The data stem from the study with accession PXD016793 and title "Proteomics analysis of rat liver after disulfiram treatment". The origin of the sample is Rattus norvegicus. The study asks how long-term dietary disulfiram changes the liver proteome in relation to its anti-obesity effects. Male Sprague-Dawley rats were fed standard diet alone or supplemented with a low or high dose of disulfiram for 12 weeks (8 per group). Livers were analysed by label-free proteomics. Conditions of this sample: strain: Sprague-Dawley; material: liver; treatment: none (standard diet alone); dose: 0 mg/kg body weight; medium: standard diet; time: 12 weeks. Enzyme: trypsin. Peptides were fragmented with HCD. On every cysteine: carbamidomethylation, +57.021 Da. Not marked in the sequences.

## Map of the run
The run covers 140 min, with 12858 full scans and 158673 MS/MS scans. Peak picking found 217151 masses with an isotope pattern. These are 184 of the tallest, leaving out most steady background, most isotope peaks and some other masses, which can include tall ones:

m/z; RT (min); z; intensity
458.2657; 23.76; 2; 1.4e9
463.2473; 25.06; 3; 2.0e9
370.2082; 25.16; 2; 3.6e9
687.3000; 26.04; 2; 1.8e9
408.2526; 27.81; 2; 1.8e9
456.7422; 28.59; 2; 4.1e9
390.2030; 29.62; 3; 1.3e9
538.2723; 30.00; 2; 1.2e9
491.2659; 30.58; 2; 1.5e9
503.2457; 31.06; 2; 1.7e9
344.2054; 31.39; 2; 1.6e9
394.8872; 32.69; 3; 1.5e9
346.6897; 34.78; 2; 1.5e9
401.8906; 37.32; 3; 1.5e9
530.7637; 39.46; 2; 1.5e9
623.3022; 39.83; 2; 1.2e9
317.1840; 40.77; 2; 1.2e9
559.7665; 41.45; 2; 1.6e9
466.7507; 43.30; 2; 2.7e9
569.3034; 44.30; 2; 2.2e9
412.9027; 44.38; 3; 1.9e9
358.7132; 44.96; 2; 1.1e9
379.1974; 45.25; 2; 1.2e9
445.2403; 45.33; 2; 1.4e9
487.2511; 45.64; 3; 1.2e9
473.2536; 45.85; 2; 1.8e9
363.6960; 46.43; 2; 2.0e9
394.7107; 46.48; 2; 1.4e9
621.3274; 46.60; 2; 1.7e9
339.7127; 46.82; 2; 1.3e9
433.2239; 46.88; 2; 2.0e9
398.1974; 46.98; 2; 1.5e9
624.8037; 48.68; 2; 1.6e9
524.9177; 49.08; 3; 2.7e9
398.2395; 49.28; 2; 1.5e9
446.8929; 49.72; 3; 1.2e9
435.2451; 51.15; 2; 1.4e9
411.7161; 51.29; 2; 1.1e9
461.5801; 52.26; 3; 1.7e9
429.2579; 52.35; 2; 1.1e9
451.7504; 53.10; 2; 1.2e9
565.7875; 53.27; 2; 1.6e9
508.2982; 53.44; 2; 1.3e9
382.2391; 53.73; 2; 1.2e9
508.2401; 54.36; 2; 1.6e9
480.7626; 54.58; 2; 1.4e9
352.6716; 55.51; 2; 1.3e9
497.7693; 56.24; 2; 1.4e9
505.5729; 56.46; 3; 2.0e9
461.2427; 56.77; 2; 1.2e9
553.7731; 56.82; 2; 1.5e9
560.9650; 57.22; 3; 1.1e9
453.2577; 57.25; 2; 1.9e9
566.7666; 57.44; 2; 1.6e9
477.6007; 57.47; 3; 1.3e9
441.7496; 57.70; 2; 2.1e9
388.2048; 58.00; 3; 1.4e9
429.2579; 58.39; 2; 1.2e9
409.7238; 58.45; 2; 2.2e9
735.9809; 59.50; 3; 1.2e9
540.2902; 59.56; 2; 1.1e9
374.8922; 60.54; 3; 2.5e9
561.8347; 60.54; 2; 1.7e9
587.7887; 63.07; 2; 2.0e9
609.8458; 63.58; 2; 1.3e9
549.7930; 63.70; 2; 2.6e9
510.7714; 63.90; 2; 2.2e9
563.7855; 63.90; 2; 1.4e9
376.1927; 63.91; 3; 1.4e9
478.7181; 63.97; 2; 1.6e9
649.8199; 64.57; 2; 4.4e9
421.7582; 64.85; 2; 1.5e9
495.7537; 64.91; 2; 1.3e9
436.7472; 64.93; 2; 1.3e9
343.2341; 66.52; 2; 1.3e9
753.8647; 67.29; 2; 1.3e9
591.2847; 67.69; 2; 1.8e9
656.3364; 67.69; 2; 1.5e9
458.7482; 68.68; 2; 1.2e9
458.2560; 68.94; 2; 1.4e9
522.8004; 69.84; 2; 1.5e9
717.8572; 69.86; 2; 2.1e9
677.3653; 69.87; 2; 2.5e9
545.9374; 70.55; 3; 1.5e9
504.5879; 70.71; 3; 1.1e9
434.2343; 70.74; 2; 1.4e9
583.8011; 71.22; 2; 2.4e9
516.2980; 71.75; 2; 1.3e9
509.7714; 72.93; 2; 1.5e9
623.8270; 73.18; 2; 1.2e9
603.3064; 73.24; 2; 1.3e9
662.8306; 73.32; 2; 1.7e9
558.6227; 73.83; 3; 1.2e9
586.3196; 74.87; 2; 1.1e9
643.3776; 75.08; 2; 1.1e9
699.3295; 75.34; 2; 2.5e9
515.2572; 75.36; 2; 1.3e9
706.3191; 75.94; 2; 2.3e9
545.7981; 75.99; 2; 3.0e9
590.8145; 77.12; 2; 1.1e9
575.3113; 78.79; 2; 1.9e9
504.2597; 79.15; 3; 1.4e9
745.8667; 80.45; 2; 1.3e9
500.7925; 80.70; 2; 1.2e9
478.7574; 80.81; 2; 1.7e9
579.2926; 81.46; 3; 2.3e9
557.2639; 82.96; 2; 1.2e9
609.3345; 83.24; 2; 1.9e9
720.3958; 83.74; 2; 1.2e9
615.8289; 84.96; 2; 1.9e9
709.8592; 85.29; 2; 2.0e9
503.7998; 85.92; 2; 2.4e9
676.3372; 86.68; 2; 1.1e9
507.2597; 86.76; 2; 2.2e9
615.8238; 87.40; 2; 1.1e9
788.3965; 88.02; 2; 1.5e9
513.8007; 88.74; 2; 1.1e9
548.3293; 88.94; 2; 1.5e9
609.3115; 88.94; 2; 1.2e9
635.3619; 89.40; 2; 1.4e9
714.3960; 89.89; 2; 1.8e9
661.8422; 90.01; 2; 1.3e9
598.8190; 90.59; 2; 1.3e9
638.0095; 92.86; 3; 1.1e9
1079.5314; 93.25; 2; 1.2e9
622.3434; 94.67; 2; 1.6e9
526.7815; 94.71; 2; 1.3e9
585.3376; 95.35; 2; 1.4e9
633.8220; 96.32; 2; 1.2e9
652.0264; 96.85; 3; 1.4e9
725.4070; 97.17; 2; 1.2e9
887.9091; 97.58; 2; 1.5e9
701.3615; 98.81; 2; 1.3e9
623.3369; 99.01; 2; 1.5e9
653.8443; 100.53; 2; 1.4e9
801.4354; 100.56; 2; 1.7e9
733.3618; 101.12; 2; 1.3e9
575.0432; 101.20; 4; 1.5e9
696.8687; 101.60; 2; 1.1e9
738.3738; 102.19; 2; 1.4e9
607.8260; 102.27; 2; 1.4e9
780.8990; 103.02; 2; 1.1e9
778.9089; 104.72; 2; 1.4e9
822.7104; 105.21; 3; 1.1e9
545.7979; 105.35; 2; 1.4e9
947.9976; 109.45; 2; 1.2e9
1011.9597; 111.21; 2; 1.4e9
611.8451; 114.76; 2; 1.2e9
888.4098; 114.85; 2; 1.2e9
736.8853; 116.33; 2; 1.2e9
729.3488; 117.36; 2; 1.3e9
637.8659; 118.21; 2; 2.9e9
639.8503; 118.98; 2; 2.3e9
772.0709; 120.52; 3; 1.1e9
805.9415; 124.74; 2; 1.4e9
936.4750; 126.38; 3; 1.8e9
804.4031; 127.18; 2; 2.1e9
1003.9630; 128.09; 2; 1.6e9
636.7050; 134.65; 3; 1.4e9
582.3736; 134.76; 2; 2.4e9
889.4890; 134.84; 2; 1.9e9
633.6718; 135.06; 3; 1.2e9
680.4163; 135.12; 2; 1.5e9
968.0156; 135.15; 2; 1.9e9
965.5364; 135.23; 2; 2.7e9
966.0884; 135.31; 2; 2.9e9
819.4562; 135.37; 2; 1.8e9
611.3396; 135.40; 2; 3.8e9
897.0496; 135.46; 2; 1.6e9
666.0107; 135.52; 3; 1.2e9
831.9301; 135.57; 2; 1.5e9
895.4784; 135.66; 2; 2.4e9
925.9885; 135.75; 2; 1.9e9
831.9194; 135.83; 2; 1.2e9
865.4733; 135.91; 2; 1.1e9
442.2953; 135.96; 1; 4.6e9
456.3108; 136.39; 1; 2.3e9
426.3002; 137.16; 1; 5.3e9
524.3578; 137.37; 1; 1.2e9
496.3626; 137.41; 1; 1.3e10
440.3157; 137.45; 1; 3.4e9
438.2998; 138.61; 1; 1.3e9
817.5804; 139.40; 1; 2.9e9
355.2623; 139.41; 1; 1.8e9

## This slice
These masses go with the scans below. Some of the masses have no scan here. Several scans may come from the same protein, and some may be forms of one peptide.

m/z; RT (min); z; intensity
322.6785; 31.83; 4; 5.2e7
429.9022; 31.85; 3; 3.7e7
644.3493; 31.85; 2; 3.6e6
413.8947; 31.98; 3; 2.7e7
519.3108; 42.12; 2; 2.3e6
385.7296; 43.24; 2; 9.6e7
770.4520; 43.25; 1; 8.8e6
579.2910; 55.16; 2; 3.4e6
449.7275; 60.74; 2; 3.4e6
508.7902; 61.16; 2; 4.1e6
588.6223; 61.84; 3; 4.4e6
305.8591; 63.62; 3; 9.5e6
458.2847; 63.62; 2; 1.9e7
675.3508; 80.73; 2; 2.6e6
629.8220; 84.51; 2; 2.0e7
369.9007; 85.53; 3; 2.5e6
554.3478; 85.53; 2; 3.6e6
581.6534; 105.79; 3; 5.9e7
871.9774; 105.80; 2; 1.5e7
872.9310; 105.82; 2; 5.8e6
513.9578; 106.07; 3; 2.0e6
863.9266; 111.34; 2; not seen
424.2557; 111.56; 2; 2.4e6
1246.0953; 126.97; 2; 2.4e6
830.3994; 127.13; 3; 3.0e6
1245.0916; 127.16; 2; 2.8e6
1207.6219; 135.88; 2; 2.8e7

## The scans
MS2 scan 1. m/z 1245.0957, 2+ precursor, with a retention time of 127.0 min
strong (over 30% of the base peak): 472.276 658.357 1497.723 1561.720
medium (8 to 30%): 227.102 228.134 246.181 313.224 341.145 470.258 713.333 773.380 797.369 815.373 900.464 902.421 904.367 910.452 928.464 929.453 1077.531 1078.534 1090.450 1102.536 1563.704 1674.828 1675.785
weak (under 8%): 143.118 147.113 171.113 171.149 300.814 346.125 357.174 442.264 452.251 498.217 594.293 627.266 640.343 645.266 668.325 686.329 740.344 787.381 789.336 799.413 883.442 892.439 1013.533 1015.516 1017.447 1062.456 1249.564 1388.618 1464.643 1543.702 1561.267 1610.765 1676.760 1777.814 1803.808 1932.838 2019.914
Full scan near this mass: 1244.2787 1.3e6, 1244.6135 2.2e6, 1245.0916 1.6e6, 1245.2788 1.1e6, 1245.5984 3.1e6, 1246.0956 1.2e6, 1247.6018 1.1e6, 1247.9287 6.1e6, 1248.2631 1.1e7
Candidate sequences: {"GLGLESEELPSQM[Oxidation]SIEDWPEVK": "99%"}
Matched peaks: 143.118 -> a(2), 147.113 -> y(1), 171.113 -> b(2), 227.102 -> int(PE), 228.134 -> b(3), 246.181 -> y(2), 346.125 -> int(ESE), 442.264 -> a(5), 452.251 -> b(5)-H2O, 470.258 -> b(5), 472.276 -> y(4), 640.343 -> y(5)-H2O, 658.357 -> y(5), 668.325 -> b(7)-H2O, 686.329 -> b(7), 773.380 -> y(6), 787.381 -> a(8), 797.369 -> b(8)-H2O, 815.373 -> b(8), 900.464 -> a(9), 902.421 -> y(7), 910.452 -> b(9)-H2O, 928.464 -> b(9), 1015.516 -> y(8), 1102.536 -> y(9), 1249.564 -> y(10), 1464.643 -> y(12), 1497.723 -> y(13)-CH4SO, 1543.702 -> y(13)-H2O, 1561.720 -> y(13), 1674.828 -> y(14), 2019.914 -> y(17)

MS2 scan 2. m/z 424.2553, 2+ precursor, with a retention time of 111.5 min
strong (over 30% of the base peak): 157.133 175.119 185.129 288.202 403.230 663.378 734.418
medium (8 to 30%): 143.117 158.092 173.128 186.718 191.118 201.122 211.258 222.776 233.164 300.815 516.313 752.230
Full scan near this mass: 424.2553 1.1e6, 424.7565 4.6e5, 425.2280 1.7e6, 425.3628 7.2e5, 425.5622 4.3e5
Candidate sequences: {"LAFLDLR": "80%", "LAFIDLR": "15%"}
These differ only by I and L, which have the same mass.
Matched peaks (first sequence): 157.133 -> a(2), 158.092 -> y(1)-NH3, 175.119 -> y(1), 185.129 -> b(2), 288.202 -> y(2), 403.230 -> y(3), 516.313 -> y(4), 663.378 -> y(5), 734.418 -> y(6)

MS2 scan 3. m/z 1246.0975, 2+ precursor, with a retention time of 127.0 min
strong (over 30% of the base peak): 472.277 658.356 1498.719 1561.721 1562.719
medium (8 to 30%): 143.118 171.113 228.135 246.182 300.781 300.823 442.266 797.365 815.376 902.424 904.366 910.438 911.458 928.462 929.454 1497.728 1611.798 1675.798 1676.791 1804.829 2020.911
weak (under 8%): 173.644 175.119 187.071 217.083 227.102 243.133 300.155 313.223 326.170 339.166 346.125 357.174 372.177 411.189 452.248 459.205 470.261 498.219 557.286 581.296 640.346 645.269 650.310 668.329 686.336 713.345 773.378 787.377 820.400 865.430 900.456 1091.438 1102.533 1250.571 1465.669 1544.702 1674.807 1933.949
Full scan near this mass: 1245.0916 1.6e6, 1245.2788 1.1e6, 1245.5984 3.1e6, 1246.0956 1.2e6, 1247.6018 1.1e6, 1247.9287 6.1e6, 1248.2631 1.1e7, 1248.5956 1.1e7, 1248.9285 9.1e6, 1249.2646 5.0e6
Candidate sequences: {"GLGLESEELPSQM[Oxidation]SIEDWPEVK selected as M+2": "50%", "GLGLESEELPSQ[Deamidated]M[Oxidation]SIEDWPEVK selected as M+1": "45%"}
The 1 Da shift has two readings: isotope or deamidation.
Matched peaks (first sequence): 143.118 -> a(2), 171.113 -> b(2), 217.083 -> int(ES), 227.102 -> int(PE), 228.135 -> b(3), 243.133 -> int(LE), 246.182 -> y(2), 300.155 -> int(GLE), 326.170 -> int(PEV), 346.125 -> int(ESE), 372.177 -> int(EEL), 442.266 -> a(5), 452.248 -> b(5)-H2O, 459.205 -> int(LESE), 470.261 -> b(5), 472.277 -> y(4), 640.346 -> y(5)-H2O, 658.356 -> y(5), 668.329 -> b(7)-H2O, 686.336 -> b(7), 773.378 -> y(6), 797.365 -> b(8)-H2O, 815.376 -> b(8), 902.424 -> y(7), 928.462 -> b(9), 1102.533 -> y(9), 1497.728 -> y(13)-CH4SO, 1544.702 -> y(13)-NH3, 1561.721 -> y(13), 1562.719 -> y(13) isotope, 1674.807 -> y(14), 1675.798 -> y(14) isotope, 1676.791 -> y(14) 2nd isotope

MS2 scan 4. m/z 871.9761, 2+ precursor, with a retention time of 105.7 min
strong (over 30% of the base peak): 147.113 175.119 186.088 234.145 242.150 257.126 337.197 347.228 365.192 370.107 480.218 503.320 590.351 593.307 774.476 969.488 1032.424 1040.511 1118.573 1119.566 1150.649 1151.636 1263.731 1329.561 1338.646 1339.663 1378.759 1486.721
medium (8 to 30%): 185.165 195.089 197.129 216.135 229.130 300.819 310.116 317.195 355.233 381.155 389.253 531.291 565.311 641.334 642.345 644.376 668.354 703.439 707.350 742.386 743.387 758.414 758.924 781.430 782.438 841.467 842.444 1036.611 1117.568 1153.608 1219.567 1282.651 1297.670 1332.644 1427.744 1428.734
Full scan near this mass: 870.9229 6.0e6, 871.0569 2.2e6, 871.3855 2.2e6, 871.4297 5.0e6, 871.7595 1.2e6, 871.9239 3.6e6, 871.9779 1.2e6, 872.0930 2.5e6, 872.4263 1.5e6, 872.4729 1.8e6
Candidate sequences: {"VAGHDINYVALSGVLSK": "99%"}
Matched peaks: 147.113 -> y(1), 195.089 -> int(GH), 216.135 -> y(2)-H2O, 234.145 -> y(2), 310.116 -> int(GHD), 337.197 -> a(4), 347.228 -> y(3), 365.192 -> b(4), 381.155 -> int(AGHD), 480.218 -> b(5), 503.320 -> y(5), 565.311 -> a(6), 590.351 -> y(6), 593.307 -> b(6), 703.439 -> y(7), 707.350 -> b(7), 758.414 -> y(14)^2+, 774.476 -> y(8), 969.488 -> b(9), 1036.611 -> y(10), 1040.511 -> b(10), 1150.649 -> y(11), 1153.608 -> b(11), 1263.731 -> y(12), 1297.670 -> b(13), 1378.759 -> y(13)
Further peaks fit a co-eluting peptide: GAGAFGYFEVTHDITR (2+), giving 175.119 -> y(1), 186.088 -> b(3), 257.126 -> b(4), 389.253 -> y(3), 641.334 -> y(5), 742.386 -> y(6), 1117.568 -> y(9)

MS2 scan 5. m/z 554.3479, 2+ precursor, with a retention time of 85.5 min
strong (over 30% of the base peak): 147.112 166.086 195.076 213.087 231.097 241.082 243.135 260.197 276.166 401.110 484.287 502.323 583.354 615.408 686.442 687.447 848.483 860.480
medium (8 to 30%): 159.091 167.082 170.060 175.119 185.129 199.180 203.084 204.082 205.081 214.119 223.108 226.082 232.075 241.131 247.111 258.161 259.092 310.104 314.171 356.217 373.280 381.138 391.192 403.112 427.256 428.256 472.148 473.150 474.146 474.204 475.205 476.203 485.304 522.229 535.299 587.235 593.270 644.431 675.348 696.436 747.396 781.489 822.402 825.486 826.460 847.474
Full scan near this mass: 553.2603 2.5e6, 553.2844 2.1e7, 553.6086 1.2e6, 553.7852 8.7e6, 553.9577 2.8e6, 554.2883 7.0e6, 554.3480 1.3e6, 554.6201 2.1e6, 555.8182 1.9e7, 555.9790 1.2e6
Candidate sequences: {"VNIHAIVTLK": "99%"}
Matched peaks: 147.112 -> y(1), 214.119 -> b(2), 260.197 -> y(2), 535.299 -> b(5), 644.431 -> y(6), 781.489 -> y(7), 848.483 -> b(8)
Further peaks fit a co-eluting peptide: IRVDVLENQAMDTR (3+), giving 175.119 -> y(1), 276.166 -> y(2), 391.192 -> y(3), 484.287 -> b(4), 522.229 -> y(4), 583.354 -> b(5), 593.270 -> y(5), 696.436 -> b(6), 825.486 -> b(7)

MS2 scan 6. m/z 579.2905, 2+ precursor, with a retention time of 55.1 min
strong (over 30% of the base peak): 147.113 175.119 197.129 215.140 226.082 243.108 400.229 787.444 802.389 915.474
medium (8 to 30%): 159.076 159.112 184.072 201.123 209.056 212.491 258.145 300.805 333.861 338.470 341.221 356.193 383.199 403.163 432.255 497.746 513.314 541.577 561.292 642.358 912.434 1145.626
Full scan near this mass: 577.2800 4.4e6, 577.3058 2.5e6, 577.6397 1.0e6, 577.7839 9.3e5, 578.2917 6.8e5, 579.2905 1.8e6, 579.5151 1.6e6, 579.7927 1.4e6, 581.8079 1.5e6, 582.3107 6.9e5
Candidate sequences: {"NQLCEIPQR": "99%"}
Matched peaks: 175.119 -> y(1), 226.082 -> b(2)-NH3, 243.108 -> b(2), 356.193 -> b(3), 383.199 -> y(3)-NH3, 400.229 -> y(3), 403.163 -> int(LCE), 513.314 -> y(4), 642.358 -> y(5), 802.389 -> y(6), 915.474 -> y(7)

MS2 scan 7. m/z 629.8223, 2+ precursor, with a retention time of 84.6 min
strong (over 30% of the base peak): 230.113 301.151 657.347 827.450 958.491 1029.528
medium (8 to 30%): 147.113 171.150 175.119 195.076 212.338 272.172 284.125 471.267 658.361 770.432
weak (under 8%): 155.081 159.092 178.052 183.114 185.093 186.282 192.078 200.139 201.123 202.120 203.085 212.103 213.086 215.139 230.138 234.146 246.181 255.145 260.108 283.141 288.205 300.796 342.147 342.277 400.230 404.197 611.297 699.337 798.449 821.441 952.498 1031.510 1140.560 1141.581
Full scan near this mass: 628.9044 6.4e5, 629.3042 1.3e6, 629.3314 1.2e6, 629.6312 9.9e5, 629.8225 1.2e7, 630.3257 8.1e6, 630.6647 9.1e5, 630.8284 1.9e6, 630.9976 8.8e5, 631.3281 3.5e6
Candidate sequences: {"TQAMGLWAQPR": "99%"}
Matched peaks: 159.092 -> immonium W, 175.119 -> y(1), 202.120 -> a(2), 203.085 -> int(AM), 212.103 -> b(2)-H2O, 213.086 -> b(2)-NH3, 230.113 -> b(2), 255.145 -> y(2)-NH3, 260.108 -> int(AMG), 272.172 -> y(2), 283.141 -> b(3)-H2O, 284.125 -> b(3)-NH3, 301.151 -> b(3), 400.230 -> y(3), 471.267 -> y(4), 657.347 -> y(5), 770.432 -> y(6), 827.450 -> y(7), 958.491 -> y(8), 1029.528 -> y(9), 1140.560 -> y(10)-NH3

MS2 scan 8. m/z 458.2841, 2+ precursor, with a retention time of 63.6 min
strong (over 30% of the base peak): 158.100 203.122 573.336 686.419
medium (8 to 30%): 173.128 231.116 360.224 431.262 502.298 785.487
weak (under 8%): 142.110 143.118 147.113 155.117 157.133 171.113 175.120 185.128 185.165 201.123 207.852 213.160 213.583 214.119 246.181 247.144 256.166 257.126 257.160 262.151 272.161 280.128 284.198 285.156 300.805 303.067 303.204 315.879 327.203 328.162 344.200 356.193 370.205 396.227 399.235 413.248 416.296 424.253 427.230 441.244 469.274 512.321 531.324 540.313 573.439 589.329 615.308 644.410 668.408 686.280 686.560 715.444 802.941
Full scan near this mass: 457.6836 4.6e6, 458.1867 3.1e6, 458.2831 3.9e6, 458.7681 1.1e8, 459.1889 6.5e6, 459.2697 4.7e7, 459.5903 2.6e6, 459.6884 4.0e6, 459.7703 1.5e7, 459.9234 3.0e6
Candidate sequences: {"SLALDLKR": "90%"}
Matched peaks: 173.128 -> a(2), 175.120 -> y(1), 201.123 -> b(2), 257.160 -> y(4)-H2O^2+, 272.161 -> b(3), 416.296 -> y(3), 531.324 -> y(4), 644.410 -> y(5), 715.444 -> y(6)
Further peaks fit a co-eluting peptide: MVLAAAGGVK (2+), giving 147.113 -> y(1), 231.116 -> b(2), 246.181 -> y(2), 303.204 -> y(3), 344.200 -> b(3), 360.224 -> y(4), 431.262 -> y(5), 502.298 -> y(6), 573.336 -> y(7), 686.419 -> y(8), 785.487 -> y(9)

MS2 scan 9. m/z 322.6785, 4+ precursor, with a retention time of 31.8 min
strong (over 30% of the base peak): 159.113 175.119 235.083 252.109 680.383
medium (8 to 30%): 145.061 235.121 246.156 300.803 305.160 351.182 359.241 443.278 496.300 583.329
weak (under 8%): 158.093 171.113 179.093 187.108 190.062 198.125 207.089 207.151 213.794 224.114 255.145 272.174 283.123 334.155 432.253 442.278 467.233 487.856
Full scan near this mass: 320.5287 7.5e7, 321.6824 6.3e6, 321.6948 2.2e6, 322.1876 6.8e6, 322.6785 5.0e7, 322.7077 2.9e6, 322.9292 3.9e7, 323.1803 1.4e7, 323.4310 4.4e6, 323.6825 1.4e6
Candidate sequences: {"LGSVNHPSHLAR": "99%"}
Matched peaks: 145.061 -> int(GS), 158.093 -> y(1)-NH3, 159.113 -> int(SV-CO), 171.113 -> b(2), 175.119 -> y(1), 187.108 -> int(SV), 224.114 -> int(NH-CO), 235.121 -> int(HP), 246.156 -> y(2), 252.109 -> int(NH), 359.241 -> y(3), 496.300 -> y(4), 583.329 -> y(5), 680.383 -> y(6)

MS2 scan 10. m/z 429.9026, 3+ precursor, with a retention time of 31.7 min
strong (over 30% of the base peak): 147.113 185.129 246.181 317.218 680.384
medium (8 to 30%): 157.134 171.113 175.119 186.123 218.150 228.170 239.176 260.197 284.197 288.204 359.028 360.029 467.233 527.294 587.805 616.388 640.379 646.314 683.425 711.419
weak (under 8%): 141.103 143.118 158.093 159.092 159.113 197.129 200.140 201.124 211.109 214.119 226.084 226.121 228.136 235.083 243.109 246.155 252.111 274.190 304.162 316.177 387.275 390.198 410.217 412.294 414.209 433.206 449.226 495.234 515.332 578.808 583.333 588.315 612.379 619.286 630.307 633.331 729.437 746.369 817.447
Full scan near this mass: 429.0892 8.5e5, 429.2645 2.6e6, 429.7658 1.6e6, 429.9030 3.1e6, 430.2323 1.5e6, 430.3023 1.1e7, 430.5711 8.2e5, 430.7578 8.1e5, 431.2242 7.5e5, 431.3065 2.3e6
The same neutral mass as scan 9, at another charge and at about the same time. Recurring here: that scan's b(2), y(1), y(2), y(5) and y(6).
Candidate sequences: {"LGSVNHPSHLAR": "99%"}
Matched peaks: 143.118 -> a(2), 158.093 -> y(1)-NH3, 171.113 -> b(2), 175.119 -> y(1), 246.155 -> y(2), 578.808 -> y(11)-H2O^2+, 583.333 -> y(5), 587.805 -> y(11)^2+, 680.384 -> y(6), 817.447 -> y(7)

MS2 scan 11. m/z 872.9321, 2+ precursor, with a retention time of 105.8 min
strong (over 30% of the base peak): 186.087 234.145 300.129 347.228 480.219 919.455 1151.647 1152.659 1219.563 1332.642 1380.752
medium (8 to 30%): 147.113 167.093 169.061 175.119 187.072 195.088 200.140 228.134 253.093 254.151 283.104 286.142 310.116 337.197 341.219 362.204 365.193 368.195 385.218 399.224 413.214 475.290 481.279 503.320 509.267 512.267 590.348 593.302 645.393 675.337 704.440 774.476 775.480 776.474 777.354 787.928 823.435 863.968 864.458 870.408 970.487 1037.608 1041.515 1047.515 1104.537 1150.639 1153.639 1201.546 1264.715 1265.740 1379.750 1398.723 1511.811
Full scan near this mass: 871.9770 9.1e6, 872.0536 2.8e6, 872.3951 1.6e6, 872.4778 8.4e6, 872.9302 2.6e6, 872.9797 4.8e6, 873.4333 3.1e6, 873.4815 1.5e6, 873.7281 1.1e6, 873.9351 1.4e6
Candidate sequences: {"GQNLLDGGAPFYTTYK": "99%"}
Matched peaks: 147.113 -> y(1), 169.061 -> b(2)-NH3, 186.087 -> b(2), 283.104 -> b(3)-NH3, 286.142 -> int(LDG), 300.129 -> b(3), 341.219 -> int(NLL), 385.218 -> a(4), 399.224 -> int(LLDG), 413.214 -> b(4), 509.267 -> b(5)-NH3, 512.267 -> y(4), 675.337 -> y(5), 919.455 -> y(7), 1047.515 -> y(9), 1104.537 -> y(10), 1201.546 -> y(11)-H2O, 1219.563 -> y(11), 1332.642 -> y(12)
Further peaks fit a co-eluting peptide: VAGHDINYVALSGVLSK (2+), giving 228.134 -> b(3), 234.145 -> y(2), 347.228 -> y(3), 365.193 -> b(4), 480.219 -> b(5), 503.320 -> y(5), 590.348 -> y(6), 593.302 -> b(6), 774.476 -> y(8), 870.408 -> b(8), 1150.639 -> y(11)

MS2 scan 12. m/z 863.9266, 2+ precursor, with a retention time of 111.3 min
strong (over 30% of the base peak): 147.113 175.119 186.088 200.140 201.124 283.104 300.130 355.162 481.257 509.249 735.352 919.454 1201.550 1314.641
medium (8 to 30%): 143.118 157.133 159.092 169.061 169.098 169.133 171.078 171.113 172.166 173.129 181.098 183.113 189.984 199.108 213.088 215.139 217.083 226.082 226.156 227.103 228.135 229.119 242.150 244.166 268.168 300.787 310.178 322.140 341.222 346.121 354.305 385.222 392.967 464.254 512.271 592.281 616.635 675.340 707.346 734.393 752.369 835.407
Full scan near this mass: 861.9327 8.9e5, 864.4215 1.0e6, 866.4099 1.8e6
Compared with scan 11, the neutral mass is about 18.01 Da lighter. The peaks in common include scan 11's b(2), b(3), y(1), y(4), y(5) and y(7). Shifted by that mass: scan 11's y(11) to 1201.550, y(12) to 1314.641.
Candidate sequences: {"GQNLLD[Dehydrated]GGAPFYTTYK": "85%", "something unlisted": "15%"}
Matched peaks: 147.113 -> y(1), 169.061 -> b(2)-NH3, 186.088 -> b(2), 283.104 -> b(3)-NH3, 300.130 -> b(3), 310.178 -> y(2), 512.271 -> y(4), 592.281 -> y(11)-H2O^2+, 675.340 -> y(5), 835.407 -> y(15)^2+, 919.454 -> y(7), 1201.550 -> y(11), 1314.641 -> y(12)

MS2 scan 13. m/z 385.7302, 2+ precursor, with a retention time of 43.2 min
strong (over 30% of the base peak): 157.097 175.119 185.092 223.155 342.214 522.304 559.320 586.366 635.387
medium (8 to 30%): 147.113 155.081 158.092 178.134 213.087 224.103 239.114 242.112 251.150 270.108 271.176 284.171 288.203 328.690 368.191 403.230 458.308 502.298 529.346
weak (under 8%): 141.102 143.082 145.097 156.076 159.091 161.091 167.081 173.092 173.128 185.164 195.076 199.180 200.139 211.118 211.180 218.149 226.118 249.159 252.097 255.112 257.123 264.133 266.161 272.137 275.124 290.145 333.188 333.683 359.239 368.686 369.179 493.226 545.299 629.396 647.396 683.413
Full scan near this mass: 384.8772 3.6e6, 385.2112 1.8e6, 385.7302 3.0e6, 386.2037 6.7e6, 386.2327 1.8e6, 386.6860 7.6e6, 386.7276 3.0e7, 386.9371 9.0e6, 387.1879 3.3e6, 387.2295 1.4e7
Candidate sequences: {"SPGAAVLR": "99%"}
Matched peaks: 143.082 -> int(AA), 155.081 -> int(PG), 157.097 -> a(2), 158.092 -> y(1)-NH3, 167.081 -> b(2)-H2O, 175.119 -> y(1), 185.092 -> b(2), 224.103 -> b(3)-H2O, 226.118 -> int(PGA), 242.112 -> b(3), 271.176 -> y(2)-NH3, 288.203 -> y(2), 342.214 -> y(7)^2+, 458.308 -> y(4), 529.346 -> y(5), 586.366 -> y(6), 683.413 -> y(7)

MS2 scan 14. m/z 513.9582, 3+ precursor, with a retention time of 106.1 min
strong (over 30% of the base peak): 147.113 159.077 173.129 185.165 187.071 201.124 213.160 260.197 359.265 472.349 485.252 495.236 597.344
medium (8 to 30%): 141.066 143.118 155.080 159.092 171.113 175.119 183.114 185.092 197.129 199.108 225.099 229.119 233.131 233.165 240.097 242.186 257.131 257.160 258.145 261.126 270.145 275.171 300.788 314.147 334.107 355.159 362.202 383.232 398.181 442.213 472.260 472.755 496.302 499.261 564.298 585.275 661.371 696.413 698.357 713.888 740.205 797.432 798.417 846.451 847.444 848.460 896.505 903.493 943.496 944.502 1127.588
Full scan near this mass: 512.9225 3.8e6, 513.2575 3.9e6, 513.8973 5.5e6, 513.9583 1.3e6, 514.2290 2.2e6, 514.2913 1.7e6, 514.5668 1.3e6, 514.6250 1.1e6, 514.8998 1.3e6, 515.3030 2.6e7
Candidate sequences: {"LSLVSHELCLLQK": "99%"}
Matched peaks: 147.113 -> y(1), 173.129 -> a(2), 183.114 -> b(2)-H2O, 201.124 -> b(2), 257.160 -> y(2)-H2O, 258.145 -> y(2)-NH3, 275.171 -> y(2), 564.298 -> y(9)^2+, 661.371 -> y(5), 713.888 -> y(12)^2+, 903.493 -> y(7), 1127.588 -> y(9)
Further peaks fit a co-eluting peptide: DAM[Oxidation]LFPSFIHSQK (3+), giving 187.071 -> b(2), 334.107 -> b(3), 362.202 -> y(3), 499.261 -> y(4), 846.451 -> y(7), 943.496 -> y(8)

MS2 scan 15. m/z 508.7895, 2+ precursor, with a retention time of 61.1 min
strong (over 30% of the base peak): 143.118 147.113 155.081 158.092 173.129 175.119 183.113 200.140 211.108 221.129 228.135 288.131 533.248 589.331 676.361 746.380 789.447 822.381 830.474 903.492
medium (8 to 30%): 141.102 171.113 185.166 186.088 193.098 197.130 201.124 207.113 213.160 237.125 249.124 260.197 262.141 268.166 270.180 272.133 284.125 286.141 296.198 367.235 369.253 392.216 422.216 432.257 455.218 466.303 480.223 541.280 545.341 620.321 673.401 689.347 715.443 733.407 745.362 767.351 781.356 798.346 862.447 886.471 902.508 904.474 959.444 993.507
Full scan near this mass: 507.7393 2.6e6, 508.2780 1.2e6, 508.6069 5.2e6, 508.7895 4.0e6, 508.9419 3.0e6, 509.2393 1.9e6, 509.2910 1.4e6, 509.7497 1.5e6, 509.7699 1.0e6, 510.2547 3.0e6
Candidate sequences: {"LNLSSNQLK": "99%"}
Matched peaks: 147.113 -> y(1), 200.140 -> a(2), 211.108 -> b(2)-NH3, 228.135 -> b(2), 260.197 -> y(2), 589.331 -> y(5), 676.361 -> y(6), 789.447 -> y(7), 886.471 -> y(8)-NH3, 903.492 -> y(8)

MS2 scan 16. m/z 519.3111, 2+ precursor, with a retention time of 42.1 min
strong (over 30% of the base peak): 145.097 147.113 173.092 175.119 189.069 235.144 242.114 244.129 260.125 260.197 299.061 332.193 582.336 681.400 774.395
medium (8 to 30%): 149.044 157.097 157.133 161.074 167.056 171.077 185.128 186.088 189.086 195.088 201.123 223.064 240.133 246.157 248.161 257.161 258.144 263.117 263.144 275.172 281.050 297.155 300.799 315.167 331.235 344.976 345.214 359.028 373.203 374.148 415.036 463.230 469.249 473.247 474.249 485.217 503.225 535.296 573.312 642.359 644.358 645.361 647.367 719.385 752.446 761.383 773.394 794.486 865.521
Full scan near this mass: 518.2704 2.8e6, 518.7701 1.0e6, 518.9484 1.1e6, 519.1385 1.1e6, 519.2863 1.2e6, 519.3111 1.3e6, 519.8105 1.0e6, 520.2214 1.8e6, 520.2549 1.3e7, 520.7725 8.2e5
Candidate sequences: {"TAALVLHGQK": "99%"}
Matched peaks: 145.097 -> a(2), 147.113 -> y(1), 173.092 -> b(2), 244.129 -> b(3), 257.161 -> y(2)-H2O, 258.144 -> y(2)-NH3, 275.172 -> y(2), 315.167 -> y(3)-NH3, 332.193 -> y(3), 469.249 -> y(4), 582.336 -> y(5), 681.400 -> y(6), 794.486 -> y(7), 865.521 -> y(8)

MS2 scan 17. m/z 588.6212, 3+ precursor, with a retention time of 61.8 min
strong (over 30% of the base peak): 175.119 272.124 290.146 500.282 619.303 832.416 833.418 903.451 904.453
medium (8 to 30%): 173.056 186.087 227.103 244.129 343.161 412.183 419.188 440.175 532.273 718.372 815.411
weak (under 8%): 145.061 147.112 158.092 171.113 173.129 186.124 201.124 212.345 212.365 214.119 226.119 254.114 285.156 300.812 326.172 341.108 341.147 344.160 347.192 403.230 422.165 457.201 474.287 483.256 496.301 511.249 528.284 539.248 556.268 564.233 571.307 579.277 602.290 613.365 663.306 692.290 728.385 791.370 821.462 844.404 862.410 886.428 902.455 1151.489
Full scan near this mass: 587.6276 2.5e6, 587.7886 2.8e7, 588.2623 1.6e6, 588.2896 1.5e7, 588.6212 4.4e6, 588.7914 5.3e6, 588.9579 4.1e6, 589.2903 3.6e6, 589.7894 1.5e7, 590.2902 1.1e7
Candidate sequences: {"VPEHAEQASSDIPLDR": "99%"}
Matched peaks: 158.092 -> y(1)-NH3, 175.119 -> y(1), 290.146 -> y(2), 326.172 -> b(3), 403.230 -> y(3), 483.256 -> y(4)-NH3, 500.282 -> y(4), 613.365 -> y(5), 663.306 -> b(6), 728.385 -> y(6), 791.370 -> b(7), 844.404 -> b(8)-H2O, 862.410 -> b(8), 902.455 -> y(8), 1151.489 -> b(11)
Further peaks fit a co-eluting peptide: DGVANVSIEDR (2+), giving 173.056 -> b(2), 272.124 -> b(3), 343.161 -> b(4), 419.188 -> y(3), 457.201 -> b(5), 532.273 -> y(4), 556.268 -> b(6), 619.303 -> y(5), 718.372 -> y(6), 832.416 -> y(7), 903.451 -> y(8)

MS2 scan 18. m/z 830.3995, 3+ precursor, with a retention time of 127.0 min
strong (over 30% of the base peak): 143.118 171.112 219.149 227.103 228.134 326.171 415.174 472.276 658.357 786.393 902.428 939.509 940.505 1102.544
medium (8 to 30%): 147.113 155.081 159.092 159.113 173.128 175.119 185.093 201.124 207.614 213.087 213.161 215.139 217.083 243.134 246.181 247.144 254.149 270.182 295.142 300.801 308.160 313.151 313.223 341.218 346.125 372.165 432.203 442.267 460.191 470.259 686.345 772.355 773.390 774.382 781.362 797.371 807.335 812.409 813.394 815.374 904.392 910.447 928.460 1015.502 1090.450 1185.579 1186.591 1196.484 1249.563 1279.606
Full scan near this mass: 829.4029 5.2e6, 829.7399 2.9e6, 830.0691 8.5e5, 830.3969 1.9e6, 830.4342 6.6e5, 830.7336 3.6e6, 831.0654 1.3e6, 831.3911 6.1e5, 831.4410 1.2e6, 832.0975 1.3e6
Same neutral mass as scan 1, at another charge and at about the same time. The peaks in common include scan 1's y(2), y(4), y(5), y(6), y(7), y(8), y(9) and y(10).
Candidate sequences: {"GLGLESEELPSQM[Oxidation]SIEDWPEVK": "99%"}
Matched peaks: 143.118 -> a(2), 147.113 -> y(1), 159.092 -> immonium W, 171.112 -> b(2), 173.128 -> int(SI-CO), 185.093 -> int(PS), 201.124 -> int(SI), 215.139 -> int(LE-CO), 217.083 -> int(ES), 227.103 -> int(PE), 228.134 -> b(3), 243.134 -> int(LE), 246.181 -> y(2), 295.142 -> int(PSQ-H2O), 308.160 -> int(PEV-H2O), 313.151 -> int(PSQ), 313.223 -> a(4), 326.171 -> int(PEV), 341.218 -> b(4), 346.125 -> int(ESE), 442.267 -> a(5), 470.259 -> b(5), 472.276 -> y(4), 658.357 -> y(5), 686.345 -> b(7), 772.355 -> y(13)-H2O^2+, 773.390 -> y(6), 781.362 -> y(13)^2+, 797.371 -> b(8)-H2O, 815.374 -> b(8), 902.428 -> y(7), 910.447 -> b(9)-H2O, 928.460 -> b(9), 1015.502 -> y(8), 1102.544 -> y(9), 1185.579 -> y(10)-CH4SO, 1186.591 -> y(10)-CH4SO isotope, 1249.563 -> y(10)

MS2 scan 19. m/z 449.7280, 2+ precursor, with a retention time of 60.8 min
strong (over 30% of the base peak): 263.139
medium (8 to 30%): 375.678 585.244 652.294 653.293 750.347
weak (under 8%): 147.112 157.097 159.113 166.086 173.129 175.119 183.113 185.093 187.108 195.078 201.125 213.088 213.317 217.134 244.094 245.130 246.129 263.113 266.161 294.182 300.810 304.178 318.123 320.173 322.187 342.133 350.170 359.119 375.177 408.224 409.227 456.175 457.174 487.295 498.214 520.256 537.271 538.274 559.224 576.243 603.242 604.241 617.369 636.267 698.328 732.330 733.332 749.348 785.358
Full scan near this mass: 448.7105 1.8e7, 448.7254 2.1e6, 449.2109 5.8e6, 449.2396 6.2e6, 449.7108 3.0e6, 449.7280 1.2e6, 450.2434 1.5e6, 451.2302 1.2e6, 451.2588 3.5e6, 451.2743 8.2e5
Candidate sequences: {"LSISYCR": "90%"}
Matched peaks: 173.129 -> a(2), 175.119 -> y(1), 183.113 -> b(2)-H2O, 201.125 -> b(2), 318.123 -> y(2)-NH3, 498.214 -> y(3), 585.244 -> y(4), 698.328 -> y(5), 785.358 -> y(6)

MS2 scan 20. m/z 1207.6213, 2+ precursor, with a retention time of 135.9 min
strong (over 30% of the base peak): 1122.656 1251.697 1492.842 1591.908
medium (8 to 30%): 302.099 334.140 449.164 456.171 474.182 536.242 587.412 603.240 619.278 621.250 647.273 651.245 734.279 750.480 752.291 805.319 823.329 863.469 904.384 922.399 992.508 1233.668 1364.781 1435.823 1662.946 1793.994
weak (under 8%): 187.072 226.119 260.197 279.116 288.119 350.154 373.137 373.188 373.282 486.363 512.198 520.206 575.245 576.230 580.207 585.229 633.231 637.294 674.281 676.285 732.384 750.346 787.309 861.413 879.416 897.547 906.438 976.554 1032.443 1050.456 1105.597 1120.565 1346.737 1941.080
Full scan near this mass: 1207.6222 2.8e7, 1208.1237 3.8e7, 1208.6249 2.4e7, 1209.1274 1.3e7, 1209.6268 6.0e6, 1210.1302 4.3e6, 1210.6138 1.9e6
Candidate sequences: {"TADGEFMAVGAIEPQFYTLLLK": "99%"}
Matched peaks: 187.072 -> int(AD), 226.119 -> int(PQ), 260.197 -> y(2), 279.116 -> int(FM), 288.119 -> b(3), 302.099 -> int(DGE), 334.140 -> int(GEF), 350.154 -> int(FMA), 373.137 -> int(ADGE), 373.188 -> int(PQF), 373.282 -> y(3), 449.164 -> int(DGEF), 456.171 -> b(5)-H2O, 474.182 -> b(5), 486.363 -> y(4), 587.412 -> y(5), 603.240 -> b(6)-H2O, 621.250 -> b(6), 637.294 -> int(PQFYT), 734.279 -> b(7)-H2O, 750.480 -> y(6), 752.291 -> b(7), 805.319 -> b(8)-H2O, 823.329 -> b(8), 897.547 -> y(7), 904.384 -> b(9)-H2O, 922.399 -> b(9), 1032.443 -> b(11)-H2O, 1050.456 -> b(11), 1122.656 -> y(9), 1251.697 -> y(10), 1364.781 -> y(11), 1435.823 -> y(12), 1492.842 -> y(13), 1591.908 -> y(14), 1662.946 -> y(15), 1793.994 -> y(16)

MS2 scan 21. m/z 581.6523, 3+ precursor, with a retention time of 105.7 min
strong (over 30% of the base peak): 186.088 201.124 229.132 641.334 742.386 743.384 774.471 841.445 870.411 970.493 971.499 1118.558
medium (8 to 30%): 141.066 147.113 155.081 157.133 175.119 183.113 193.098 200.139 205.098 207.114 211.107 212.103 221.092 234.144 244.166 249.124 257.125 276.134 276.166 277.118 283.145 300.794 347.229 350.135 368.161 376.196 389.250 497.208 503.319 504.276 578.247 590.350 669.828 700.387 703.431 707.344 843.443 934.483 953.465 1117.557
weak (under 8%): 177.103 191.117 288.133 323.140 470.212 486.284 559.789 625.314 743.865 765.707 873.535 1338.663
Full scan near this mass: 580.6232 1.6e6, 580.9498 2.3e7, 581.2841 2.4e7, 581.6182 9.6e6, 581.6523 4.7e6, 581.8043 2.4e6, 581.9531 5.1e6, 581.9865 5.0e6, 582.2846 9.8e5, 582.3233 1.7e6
The same neutral mass as scan 4, at another charge and at about the same time. Shared peaks include that scan's b(7), y(1), y(2), y(3), y(5), y(6), y(7) and y(8).
Candidate sequences: {"VAGHDINYVALSGVLSK": "99%"}
Matched peaks: 147.113 -> y(1), 200.139 -> a(3), 234.144 -> y(2), 347.229 -> y(3), 503.319 -> y(5), 590.350 -> y(6), 703.431 -> y(7), 707.344 -> b(7), 774.471 -> y(8), 870.411 -> b(8), 873.535 -> y(9)
Further peaks fit a co-eluting peptide: GAGAFGYFEVTHDITR (3+), giving 175.119 -> y(1), 186.088 -> b(3), 257.125 -> b(4), 276.166 -> y(2), 389.250 -> y(3), 504.276 -> y(4), 641.334 -> y(5), 742.386 -> y(6), 970.493 -> y(8), 1117.557 -> y(9)

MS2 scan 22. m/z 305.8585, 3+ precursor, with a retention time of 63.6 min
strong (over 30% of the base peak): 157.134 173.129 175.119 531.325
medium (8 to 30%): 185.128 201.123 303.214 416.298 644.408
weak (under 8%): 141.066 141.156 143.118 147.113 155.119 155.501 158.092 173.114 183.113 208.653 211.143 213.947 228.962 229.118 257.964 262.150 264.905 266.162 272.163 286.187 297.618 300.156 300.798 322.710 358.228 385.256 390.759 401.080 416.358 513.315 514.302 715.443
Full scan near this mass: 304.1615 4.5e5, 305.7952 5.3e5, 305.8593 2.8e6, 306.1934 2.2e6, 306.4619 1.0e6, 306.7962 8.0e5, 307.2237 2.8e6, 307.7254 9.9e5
Same neutral mass as scan 8, at another charge and at about the same time. Recurring here: that scan's b(2), b(3), y(1), y(3), y(4), y(5) and y(6).
Candidate sequences: {"SLALDLKR": "99%"}
Matched peaks: 157.134 -> int(LA-CO), 158.092 -> y(1)-NH3, 173.129 -> a(2), 175.119 -> y(1), 183.113 -> b(2)-H2O, 185.128 -> int(LA), 201.123 -> b(2), 208.653 -> y(3)^2+, 229.118 -> int(LD), 266.162 -> y(4)^2+, 272.163 -> b(3), 286.187 -> y(2)-NH3, 300.156 -> int(ALD), 303.214 -> y(2), 322.710 -> y(5)^2+, 358.228 -> y(6)^2+, 416.298 -> y(3), 513.315 -> y(4)-H2O, 514.302 -> y(4)-NH3, 531.325 -> y(4), 644.408 -> y(5), 715.443 -> y(6)

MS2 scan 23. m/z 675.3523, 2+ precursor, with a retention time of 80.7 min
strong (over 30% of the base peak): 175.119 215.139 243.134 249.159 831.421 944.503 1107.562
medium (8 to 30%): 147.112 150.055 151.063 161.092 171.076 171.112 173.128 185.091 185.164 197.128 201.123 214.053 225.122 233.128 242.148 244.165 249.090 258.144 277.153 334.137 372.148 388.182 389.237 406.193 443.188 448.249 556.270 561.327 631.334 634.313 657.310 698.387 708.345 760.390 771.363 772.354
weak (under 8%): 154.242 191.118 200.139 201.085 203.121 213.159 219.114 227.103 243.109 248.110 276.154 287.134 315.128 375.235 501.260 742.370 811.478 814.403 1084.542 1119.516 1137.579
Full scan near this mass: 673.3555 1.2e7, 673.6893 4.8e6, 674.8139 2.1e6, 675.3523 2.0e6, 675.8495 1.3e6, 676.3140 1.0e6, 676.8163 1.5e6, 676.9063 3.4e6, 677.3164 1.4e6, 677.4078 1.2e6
Candidate sequences: {"ELYLAENQIEK": "99%"}
Matched peaks: 147.112 -> y(1), 201.085 -> int(AE), 215.139 -> a(2), 225.122 -> b(2)-H2O, 242.148 -> int(QI), 243.109 -> int(NQ), 243.134 -> b(2), 249.159 -> int(LY-CO), 258.144 -> y(2)-H2O, 276.154 -> y(2), 277.153 -> int(LY), 315.128 -> int(AEN), 372.148 -> int(ENQ), 388.182 -> b(3)-H2O, 389.237 -> y(3), 406.193 -> b(3), 443.188 -> int(AENQ), 631.334 -> y(5), 742.370 -> y(6)-H2O, 760.390 -> y(6), 814.403 -> y(7)-NH3, 831.421 -> y(7), 944.503 -> y(8), 1107.562 -> y(9)

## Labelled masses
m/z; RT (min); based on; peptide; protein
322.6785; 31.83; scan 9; LGSVNHPSHLAR; Amacr
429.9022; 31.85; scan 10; LGSVNHPSHLAR; Amacr
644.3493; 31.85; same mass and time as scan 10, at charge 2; LGSVNHPSHLAR; Amacr
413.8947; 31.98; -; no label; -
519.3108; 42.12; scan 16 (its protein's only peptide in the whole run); TAALVLHGQK; Fam114a2 (rests on one peptide)
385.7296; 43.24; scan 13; SPGAAVLR; Amacr
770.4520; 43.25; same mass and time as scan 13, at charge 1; SPGAAVLR; Amacr
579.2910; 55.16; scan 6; NQLCEIPQR; Lrrc40
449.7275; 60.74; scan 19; LSISYCR; Mrpl58
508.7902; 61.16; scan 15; LNLSSNQLK; Lrrc40
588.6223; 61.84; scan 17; VPEHAEQASSDIPLDR; Mrpl58
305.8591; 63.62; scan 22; SLALDLKR; Amacr
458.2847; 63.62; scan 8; SLALDLKR; Amacr
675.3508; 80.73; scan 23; ELYLAENQIEK; Lrrc40
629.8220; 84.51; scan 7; TQAMGLWAQPR; Amacr
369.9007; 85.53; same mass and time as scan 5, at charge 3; VNIHAIVTLK; Lrrc40
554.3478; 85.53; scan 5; VNIHAIVTLK; Lrrc40
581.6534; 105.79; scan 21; VAGHDINYVALSGVLSK; Amacr
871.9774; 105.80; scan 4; VAGHDINYVALSGVLSK; Amacr
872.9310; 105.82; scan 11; GQNLLDGGAPFYTTYK; Amacr
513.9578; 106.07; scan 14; LSLVSHELCLLQK; Lrrc40
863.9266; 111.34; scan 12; GQNLLD[Dehydrated]GGAPFYTTYK; Amacr
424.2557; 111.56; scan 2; LAFLDLR (I or L uncertain); Lrrc40
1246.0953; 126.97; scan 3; GLGLESEELPSQM[Oxidation]SIEDWPEVK selected as M+2 (uncertain); a variant or close relative of Amacr
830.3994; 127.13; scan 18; GLGLESEELPSQM[Oxidation]SIEDWPEVK; a variant or close relative of Amacr
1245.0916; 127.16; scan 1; GLGLESEELPSQM[Oxidation]SIEDWPEVK; a variant or close relative of Amacr
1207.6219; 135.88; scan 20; TADGEFMAVGAIEPQFYTLLLK; Amacr

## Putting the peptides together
- Scans 1, 3, 4, 7, 8, 9, 10, 11, 12, 13, 18, 20, 21 and 22: 8 peptides of Alpha-methylacyl-CoA racemase (Amacr, P70473) or of its close relatives.
- Scans 2, 5, 6, 14, 15 and 23: 6 peptides of Leucine rich repeat containing 40 (Lrrc40, A0A8I6GL58). These scans cover residues 202-210, 269-279, 393-402, 435-443 and 461-480 of its 602 residues.
- Scans 17 and 19: 2 peptides of Large ribosomal subunit protein mL62 (Mrpl58, A0A8I6GEF9). These scans cover residues 112-134 of its 257 residues.